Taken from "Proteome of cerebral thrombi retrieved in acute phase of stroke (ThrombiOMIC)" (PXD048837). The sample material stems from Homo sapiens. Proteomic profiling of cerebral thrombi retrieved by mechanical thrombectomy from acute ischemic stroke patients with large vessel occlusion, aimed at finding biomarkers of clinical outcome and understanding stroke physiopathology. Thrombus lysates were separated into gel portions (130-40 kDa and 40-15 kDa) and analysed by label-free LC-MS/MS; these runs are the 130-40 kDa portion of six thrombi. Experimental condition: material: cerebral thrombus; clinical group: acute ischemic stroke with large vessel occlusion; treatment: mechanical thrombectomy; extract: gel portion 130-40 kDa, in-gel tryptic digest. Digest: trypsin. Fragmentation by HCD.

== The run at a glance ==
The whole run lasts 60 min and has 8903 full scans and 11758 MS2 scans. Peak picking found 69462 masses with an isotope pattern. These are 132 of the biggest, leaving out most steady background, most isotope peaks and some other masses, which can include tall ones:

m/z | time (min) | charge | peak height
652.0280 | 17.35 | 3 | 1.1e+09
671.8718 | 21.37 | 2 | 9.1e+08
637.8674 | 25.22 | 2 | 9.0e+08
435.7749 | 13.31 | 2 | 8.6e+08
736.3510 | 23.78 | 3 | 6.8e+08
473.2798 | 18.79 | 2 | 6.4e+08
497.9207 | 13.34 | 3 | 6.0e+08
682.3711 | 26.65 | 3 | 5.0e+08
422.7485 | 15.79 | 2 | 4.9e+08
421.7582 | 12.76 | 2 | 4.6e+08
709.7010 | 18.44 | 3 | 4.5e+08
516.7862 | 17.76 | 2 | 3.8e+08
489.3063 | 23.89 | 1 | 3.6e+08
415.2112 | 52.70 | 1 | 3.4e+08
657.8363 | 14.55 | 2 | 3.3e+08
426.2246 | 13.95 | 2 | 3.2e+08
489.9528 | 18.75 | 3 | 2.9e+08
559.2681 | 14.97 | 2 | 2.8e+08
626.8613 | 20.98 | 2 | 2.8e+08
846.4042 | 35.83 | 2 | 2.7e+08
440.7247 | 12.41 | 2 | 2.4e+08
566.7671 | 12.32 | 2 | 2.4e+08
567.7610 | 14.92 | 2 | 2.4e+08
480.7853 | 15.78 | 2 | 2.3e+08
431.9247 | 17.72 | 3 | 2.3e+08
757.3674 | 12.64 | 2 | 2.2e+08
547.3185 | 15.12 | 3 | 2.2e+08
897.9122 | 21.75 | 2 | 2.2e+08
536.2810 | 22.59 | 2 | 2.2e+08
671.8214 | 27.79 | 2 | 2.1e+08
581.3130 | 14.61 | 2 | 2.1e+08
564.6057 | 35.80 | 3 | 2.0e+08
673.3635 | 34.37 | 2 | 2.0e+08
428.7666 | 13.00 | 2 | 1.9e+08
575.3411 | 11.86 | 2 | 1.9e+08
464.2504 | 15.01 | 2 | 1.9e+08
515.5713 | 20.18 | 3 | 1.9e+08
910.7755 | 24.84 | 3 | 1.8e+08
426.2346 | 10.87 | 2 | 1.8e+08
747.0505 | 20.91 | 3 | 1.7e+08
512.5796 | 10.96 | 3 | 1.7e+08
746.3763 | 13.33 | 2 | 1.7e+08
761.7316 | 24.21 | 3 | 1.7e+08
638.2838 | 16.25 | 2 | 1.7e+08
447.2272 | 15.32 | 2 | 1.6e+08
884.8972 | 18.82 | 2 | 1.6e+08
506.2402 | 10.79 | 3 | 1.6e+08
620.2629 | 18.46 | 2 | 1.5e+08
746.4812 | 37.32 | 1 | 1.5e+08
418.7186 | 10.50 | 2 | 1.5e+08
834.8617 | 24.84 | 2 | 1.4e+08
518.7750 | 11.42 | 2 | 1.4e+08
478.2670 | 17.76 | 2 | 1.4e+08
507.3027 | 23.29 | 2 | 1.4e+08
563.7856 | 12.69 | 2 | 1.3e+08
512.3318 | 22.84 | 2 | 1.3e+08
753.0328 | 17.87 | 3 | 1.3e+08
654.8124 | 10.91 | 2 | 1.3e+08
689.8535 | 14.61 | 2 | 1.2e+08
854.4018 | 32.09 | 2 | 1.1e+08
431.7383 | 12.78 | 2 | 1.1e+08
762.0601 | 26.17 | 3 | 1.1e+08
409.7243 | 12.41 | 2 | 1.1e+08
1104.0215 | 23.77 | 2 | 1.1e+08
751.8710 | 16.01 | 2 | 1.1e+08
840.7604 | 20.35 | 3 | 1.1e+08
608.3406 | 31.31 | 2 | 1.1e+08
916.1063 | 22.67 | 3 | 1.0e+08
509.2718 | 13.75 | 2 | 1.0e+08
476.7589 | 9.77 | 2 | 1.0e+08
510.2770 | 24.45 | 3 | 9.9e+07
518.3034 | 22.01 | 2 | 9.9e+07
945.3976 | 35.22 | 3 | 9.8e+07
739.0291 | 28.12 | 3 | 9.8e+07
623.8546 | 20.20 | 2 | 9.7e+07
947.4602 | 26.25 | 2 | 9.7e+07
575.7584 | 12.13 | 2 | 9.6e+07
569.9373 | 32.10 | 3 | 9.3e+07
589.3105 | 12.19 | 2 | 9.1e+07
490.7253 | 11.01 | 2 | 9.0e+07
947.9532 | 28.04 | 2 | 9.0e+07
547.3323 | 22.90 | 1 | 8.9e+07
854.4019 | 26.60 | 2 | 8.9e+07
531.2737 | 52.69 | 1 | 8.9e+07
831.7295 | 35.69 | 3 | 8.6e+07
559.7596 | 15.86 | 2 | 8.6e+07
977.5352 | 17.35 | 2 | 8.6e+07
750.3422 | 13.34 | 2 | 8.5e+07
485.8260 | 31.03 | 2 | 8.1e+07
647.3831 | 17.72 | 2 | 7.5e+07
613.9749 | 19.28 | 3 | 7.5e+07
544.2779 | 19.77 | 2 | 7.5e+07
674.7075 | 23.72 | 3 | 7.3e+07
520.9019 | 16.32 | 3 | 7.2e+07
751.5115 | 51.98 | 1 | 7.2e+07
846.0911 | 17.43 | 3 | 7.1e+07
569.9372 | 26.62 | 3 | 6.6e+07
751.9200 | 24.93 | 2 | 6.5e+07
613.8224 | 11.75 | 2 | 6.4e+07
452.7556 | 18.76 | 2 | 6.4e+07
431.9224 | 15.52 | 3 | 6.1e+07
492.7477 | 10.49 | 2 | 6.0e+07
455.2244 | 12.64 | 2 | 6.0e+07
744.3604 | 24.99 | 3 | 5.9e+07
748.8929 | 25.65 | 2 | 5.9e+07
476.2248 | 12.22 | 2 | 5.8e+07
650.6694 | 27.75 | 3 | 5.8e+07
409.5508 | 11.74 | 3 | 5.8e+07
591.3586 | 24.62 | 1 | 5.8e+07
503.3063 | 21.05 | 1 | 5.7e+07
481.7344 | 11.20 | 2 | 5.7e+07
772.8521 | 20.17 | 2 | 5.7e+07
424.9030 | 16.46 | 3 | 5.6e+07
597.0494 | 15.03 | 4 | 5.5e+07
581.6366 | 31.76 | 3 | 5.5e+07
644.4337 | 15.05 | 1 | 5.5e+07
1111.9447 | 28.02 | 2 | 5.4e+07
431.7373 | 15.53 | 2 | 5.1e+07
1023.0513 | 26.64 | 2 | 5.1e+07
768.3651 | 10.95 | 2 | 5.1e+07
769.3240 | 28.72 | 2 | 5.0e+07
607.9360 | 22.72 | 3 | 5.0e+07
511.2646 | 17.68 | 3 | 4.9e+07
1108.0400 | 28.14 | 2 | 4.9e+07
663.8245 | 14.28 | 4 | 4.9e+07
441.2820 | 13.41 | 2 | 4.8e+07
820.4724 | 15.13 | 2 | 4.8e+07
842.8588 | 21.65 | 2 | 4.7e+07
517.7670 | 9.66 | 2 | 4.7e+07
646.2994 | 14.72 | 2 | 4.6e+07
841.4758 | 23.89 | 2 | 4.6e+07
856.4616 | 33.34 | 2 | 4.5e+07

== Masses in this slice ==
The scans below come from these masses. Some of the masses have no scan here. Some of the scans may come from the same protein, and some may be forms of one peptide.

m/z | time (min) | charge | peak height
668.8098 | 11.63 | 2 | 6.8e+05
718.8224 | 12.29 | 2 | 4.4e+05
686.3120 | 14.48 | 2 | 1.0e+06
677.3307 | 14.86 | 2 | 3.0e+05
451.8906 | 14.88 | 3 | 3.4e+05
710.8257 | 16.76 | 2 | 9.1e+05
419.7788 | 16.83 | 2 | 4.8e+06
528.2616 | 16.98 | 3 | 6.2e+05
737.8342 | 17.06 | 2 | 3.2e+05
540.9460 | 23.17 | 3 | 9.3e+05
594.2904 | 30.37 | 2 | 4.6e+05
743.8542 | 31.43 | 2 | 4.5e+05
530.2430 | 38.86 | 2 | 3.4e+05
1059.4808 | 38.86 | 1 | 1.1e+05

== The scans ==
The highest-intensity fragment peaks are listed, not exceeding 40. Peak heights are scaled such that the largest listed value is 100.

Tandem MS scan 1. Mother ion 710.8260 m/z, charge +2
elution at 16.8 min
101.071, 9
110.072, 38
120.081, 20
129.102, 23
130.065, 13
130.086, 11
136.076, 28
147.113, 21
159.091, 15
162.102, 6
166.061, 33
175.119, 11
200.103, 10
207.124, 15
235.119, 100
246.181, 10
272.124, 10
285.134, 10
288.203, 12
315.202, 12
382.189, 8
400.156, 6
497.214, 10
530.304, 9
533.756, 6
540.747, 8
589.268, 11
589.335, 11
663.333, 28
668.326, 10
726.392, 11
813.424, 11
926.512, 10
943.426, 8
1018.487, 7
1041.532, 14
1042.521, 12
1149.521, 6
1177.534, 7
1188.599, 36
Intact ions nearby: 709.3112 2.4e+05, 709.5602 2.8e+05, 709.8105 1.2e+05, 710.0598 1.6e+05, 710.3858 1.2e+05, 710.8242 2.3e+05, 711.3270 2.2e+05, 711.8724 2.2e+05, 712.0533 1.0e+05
First choice: DGVMEMNSIEPAK
Assignment confidence: 0.90
Other contenders: none
Protein: Solute carrier family 2, facilitated glucose transporter member 3 (SLC2A3, P11169)
What each peak is:
129.10  y1-H2O
130.09  y1-NH3
147.11  y1
272.12  b3
315.20  y3
1018.49  y9
1149.52  y10

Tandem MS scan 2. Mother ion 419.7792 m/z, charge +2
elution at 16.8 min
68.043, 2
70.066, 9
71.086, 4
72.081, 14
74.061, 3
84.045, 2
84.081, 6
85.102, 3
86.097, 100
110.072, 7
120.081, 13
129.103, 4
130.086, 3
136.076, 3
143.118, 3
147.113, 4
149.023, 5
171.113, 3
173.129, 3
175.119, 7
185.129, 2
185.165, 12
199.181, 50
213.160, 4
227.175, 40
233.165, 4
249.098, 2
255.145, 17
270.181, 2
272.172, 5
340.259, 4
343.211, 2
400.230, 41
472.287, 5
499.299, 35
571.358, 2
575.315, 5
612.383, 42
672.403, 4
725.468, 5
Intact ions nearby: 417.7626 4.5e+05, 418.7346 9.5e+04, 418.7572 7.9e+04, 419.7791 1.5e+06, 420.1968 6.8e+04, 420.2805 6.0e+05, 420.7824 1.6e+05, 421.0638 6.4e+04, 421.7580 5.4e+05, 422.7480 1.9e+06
First choice: LLLVGAPR
Assignment confidence: 0.99
Other contenders: none
Protein: Integrin alpha-6 (ITGA6, P23229)
What each peak is:
70.07  P immonium
72.08  V immonium
86.10  L/I immonium
175.12  y1
185.17  LV-CO internal
199.18  a2
213.16  LV internal
227.18  b2
255.15  y2-NH3
270.18  LVG internal
272.17  y2
340.26  b3
343.21  y3
400.23  y4
499.30  y5
612.38  y6
725.47  y7

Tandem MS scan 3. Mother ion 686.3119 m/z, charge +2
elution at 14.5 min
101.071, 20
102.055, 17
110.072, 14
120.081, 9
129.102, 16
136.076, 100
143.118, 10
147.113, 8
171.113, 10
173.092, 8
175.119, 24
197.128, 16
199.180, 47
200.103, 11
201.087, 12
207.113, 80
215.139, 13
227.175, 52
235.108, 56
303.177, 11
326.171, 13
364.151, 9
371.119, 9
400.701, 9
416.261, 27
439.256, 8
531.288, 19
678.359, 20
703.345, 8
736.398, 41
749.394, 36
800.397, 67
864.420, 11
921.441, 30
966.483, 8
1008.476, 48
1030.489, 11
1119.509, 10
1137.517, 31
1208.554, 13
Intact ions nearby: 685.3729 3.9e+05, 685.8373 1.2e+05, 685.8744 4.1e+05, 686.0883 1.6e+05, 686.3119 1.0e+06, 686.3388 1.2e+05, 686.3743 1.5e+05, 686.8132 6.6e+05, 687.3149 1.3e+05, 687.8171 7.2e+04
First choice: YAESGDAFDIQR
Assignment confidence: 0.99
Other contenders: none
Protein: Thromboxane-A synthase (TBXAS1, P24557)
What each peak is:
101.07  Q immonium
102.06  E immonium
120.08  F immonium
136.08  Y immonium
173.09  AE-CO internal
175.12  y1
201.09  AE internal
207.11  a2
235.11  b2
303.18  y2
364.15  b3
416.26  y3
531.29  y4
678.36  y5
749.39  y6
864.42  y7
921.44  y8
1008.48  y9
1119.51  y10-H2O
1137.52  y10
1208.55  y11

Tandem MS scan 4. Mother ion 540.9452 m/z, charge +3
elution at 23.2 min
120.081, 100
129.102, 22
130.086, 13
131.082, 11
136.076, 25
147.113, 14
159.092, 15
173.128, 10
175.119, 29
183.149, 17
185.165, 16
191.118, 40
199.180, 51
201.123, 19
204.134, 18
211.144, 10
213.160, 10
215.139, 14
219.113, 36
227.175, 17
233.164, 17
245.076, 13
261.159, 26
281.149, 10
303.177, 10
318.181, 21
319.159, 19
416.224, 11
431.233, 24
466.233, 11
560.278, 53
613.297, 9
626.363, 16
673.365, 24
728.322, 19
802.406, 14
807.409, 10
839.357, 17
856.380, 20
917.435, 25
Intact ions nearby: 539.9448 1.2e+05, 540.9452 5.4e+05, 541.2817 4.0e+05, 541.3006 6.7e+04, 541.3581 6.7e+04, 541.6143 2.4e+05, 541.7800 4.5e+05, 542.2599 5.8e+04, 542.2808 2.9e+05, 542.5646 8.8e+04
First choice: AFVLSSVDELEQQR
Assignment confidence: 0.99
Other contenders: none
Protein: von Willebrand factor (VWF, P04275)
What each peak is:
120.08  F immonium
173.13  LS-CO internal
175.12  y1
185.17  VL-CO internal
191.12  a2
201.12  LS internal
213.16  VL internal
219.11  b2
245.08  DE internal
303.18  y2
318.18  b3
431.23  y3
560.28  y4
673.37  y5
802.41  y6
917.44  y7

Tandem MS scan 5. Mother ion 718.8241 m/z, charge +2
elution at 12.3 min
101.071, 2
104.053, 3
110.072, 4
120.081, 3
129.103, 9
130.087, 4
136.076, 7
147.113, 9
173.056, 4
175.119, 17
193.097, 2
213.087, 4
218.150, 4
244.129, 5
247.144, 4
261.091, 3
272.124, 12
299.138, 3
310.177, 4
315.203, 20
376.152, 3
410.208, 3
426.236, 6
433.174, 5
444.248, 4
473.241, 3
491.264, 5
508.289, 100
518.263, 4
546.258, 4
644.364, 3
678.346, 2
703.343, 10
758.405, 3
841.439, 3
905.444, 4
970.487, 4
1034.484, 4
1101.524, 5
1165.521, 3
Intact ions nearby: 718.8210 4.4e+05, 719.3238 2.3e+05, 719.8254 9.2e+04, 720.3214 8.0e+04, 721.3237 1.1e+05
Compared with scan 1, this peptide measures about 16.00 Da heavier. Recurring here: that scan's b3, y1 and y3. Moved by the same mass: scan 1's y9 to 1034.48, y10 to 1165.52.
First choice: DGVMEM(ox)NSIEPAK
Assignment confidence: 0.99
Other contenders: none
Protein: Solute carrier family 2, facilitated glucose transporter member 3 (SLC2A3, P11169)
What each peak is:
104.05  M immonium
129.10  y1-H2O
130.09  y1-NH3
147.11  y1
173.06  b2
218.15  y2
244.13  a3
272.12  b3
315.20  y3
426.24  y4-H2O
444.25  y4
644.36  y6
758.41  y7
841.44  y8-CH4SO
905.44  y8
970.49  y9-CH4SO
1034.48  y9
1101.52  y10-CH4SO
1165.52  y10

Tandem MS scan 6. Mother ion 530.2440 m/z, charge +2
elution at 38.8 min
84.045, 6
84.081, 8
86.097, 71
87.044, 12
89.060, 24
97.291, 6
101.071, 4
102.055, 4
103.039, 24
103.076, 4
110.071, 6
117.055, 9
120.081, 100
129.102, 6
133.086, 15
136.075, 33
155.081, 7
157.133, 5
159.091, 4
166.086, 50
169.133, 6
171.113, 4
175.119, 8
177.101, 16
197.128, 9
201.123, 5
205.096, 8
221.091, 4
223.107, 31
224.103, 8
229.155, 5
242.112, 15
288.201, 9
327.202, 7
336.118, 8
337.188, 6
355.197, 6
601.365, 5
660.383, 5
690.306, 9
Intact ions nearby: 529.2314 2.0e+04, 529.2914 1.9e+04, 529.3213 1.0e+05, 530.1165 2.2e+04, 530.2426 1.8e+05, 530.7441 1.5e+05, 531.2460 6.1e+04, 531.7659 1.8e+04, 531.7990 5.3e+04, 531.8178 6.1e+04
First choice: YGDPGSLFGF
Assignment confidence: 0.99
Other contenders: none
Protein: Integrin alpha-6 (ITGA6, P23229)
What each peak is:
86.10  L/I immonium
120.08  F immonium
136.08  Y immonium
155.08  PG internal
166.09  y1
201.12  SL internal
205.10  y2-H2O
221.09  b2
223.11  y2
224.10  PGS-H2O internal
242.11  PGS internal
336.12  b3
355.20  PGSL internal
690.31  b7

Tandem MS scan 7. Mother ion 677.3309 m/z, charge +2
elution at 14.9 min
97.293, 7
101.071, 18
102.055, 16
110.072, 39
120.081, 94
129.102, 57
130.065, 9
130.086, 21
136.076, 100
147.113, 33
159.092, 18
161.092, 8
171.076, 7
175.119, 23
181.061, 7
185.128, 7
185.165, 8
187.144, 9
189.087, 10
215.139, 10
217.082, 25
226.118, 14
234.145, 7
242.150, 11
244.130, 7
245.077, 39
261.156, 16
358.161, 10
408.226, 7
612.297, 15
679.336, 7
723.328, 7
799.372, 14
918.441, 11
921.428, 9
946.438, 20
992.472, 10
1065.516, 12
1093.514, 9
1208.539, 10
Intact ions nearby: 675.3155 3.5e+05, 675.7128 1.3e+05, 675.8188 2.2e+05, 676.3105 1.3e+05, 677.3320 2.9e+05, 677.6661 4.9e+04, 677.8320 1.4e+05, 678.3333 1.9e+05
First choice: NRDELNGFFNK
Assignment confidence: 0.90
Other contenders: none
Protein: Thromboxane-A synthase (TBXAS1, P24557)
What each peak is:
102.06  E immonium
120.08  F immonium
129.10  y1-H2O
130.09  y1-NH3
147.11  y1
244.13  y2-NH3
261.16  y2
358.16  DEL internal
408.23  y3
799.37  b7
918.44  a8
946.44  b8
1065.52  a9
1093.51  b9

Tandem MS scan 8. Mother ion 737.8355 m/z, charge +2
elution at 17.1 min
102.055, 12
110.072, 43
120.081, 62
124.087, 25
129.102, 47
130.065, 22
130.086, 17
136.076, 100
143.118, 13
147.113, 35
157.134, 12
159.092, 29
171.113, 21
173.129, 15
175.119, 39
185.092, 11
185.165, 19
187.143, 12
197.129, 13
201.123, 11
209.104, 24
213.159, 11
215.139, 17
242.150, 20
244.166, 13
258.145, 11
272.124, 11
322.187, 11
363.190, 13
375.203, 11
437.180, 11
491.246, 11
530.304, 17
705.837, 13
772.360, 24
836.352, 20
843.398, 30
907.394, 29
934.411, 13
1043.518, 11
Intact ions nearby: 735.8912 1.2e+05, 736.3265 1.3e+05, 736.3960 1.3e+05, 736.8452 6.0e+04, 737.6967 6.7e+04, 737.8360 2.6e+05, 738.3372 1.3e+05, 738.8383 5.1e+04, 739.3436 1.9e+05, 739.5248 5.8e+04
First choice: FGYSIAGNM(ox)DLDR
Assignment confidence: 0.70
Other contenders: none
Protein: Integrin alpha-6 (ITGA6, P23229), if the peptide is right
What each peak is:
120.08  F immonium
136.08  Y immonium
175.12  y1
242.15  IAG internal
437.18  b4-H2O
705.84  parent-CH4SO++
772.36  y7-CH4SO
836.35  y7
843.40  y8-CH4SO
907.39  y8
1043.52  y10-CH4SO

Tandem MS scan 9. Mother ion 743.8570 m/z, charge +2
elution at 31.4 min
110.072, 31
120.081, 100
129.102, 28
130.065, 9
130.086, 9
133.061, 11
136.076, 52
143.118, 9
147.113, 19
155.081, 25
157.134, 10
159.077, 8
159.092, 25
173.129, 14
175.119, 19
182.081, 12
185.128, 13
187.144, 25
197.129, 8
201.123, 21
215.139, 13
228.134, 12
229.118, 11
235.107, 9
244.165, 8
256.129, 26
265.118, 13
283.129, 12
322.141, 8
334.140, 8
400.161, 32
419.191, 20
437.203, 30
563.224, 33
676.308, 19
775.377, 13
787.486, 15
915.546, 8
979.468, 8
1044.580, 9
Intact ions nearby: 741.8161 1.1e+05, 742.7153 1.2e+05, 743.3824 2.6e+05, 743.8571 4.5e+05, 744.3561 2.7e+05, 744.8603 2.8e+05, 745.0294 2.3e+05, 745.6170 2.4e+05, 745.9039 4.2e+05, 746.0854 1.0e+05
First choice: DFHYIVFGAPGTY
Assignment confidence: 0.99
Other contenders: none
Protein: Integrin alpha-6 (ITGA6, P23229)
What each peak is:
110.07  H immonium
120.08  F immonium
136.08  Y immonium
155.08  PG internal
159.08  GT internal
182.08  y1
235.11  a2
256.13  PGT internal
265.12  y2-H2O
283.13  y2
322.14  y3-H2O
400.16  b3
419.19  y4-H2O
437.20  y4
563.22  b4
676.31  b5
775.38  b6
979.47  b8

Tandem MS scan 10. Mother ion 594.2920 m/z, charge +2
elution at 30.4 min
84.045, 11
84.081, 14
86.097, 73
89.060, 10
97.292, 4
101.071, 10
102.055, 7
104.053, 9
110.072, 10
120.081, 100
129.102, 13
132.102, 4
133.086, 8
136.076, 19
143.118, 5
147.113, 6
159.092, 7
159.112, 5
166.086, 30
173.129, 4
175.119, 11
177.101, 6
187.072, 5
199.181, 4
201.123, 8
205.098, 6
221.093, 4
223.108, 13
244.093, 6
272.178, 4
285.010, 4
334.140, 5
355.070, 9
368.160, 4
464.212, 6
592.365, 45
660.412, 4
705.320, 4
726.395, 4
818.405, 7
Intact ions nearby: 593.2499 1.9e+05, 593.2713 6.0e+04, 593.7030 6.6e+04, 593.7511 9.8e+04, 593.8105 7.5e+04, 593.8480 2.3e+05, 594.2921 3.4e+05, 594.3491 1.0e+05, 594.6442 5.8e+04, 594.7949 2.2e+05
Against scan 6, this peptide measures about 128.10 Da heavier. Recurring here: scan 6's y1 and y2. Shifted by that mass: that scan's b3 to 464.21 (b4 here), b7 to 818.41 (b8 here).
First choice: KYGDPGSLFGF
Assignment confidence: 0.85
Other contenders: none
Protein: Integrin alpha-6 (ITGA6, P23229)
What each peak is:
84.08  K-NH3 immonium
86.10  L/I immonium
120.08  F immonium
136.08  Y immonium
166.09  y1
173.13  SL-CO internal
201.12  SL internal
205.10  y2-H2O
221.09  YG internal
223.11  y2
464.21  b4
705.32  b7
818.41  b8

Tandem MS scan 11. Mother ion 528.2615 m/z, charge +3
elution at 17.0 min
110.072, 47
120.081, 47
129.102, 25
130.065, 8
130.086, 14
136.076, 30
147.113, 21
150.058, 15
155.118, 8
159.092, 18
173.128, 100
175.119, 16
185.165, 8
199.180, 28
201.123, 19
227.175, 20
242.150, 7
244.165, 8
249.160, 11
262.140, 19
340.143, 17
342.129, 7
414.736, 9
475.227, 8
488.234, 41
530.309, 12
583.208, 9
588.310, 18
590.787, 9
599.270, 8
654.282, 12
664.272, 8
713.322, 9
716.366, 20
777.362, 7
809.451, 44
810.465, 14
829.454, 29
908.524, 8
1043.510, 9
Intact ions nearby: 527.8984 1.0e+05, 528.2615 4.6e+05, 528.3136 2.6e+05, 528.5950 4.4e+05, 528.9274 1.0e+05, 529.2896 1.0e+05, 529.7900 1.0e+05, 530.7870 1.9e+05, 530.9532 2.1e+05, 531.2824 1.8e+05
First choice: SLAMHWQLQPEDK
Assignment confidence: 0.99
Other contenders: none
Protein: Integrin alpha-6 (ITGA6, P23229)
What each peak is:
110.07  H immonium
129.10  y1-H2O
130.09  y1-NH3
147.11  y1
159.09  W immonium
173.13  a2
201.12  b2
242.15  QL internal
244.17  a3
262.14  y2
340.14  AMH internal
342.13  PED internal
488.23  y4
590.79  y9++
599.27  y5-NH3
1043.51  y8

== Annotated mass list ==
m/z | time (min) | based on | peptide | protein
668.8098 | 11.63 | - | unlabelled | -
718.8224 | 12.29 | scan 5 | DGVMEM(ox)NSIEPAK | SLC2A3
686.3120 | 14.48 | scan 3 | YAESGDAFDIQR | TBXAS1
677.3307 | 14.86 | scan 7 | NRDELNGFFNK | TBXAS1
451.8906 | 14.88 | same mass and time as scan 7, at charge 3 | NRDELNGFFNK | TBXAS1
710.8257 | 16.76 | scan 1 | DGVMEMNSIEPAK | SLC2A3
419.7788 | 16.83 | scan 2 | LLLVGAPR | ITGA6
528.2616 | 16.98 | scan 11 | SLAMHWQLQPEDK | ITGA6
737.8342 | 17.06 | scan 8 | FGYSIAGNM(ox)DLDR (uncertain) | ITGA6, if the peptide is right
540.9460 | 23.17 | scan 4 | AFVLSSVDELEQQR | VWF
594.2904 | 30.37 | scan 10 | KYGDPGSLFGF | ITGA6
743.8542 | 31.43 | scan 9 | DFHYIVFGAPGTY | ITGA6
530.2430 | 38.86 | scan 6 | YGDPGSLFGF | ITGA6
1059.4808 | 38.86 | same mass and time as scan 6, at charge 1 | YGDPGSLFGF | ITGA6

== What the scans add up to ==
- Scans 2, 6, 9, 10 and 11: 5 peptides of Integrin alpha-6 (ITGA6, P23229). These scans cover residues 36-59, 61-68 and 199-211 of its 1130 residues. Scan 8 may belong here too.
- Scans 3 and 7: 2 peptides of Thromboxane-A synthase (TBXAS1, P24557). These scans cover residues 169-180 and 247-257 of its 533 residues.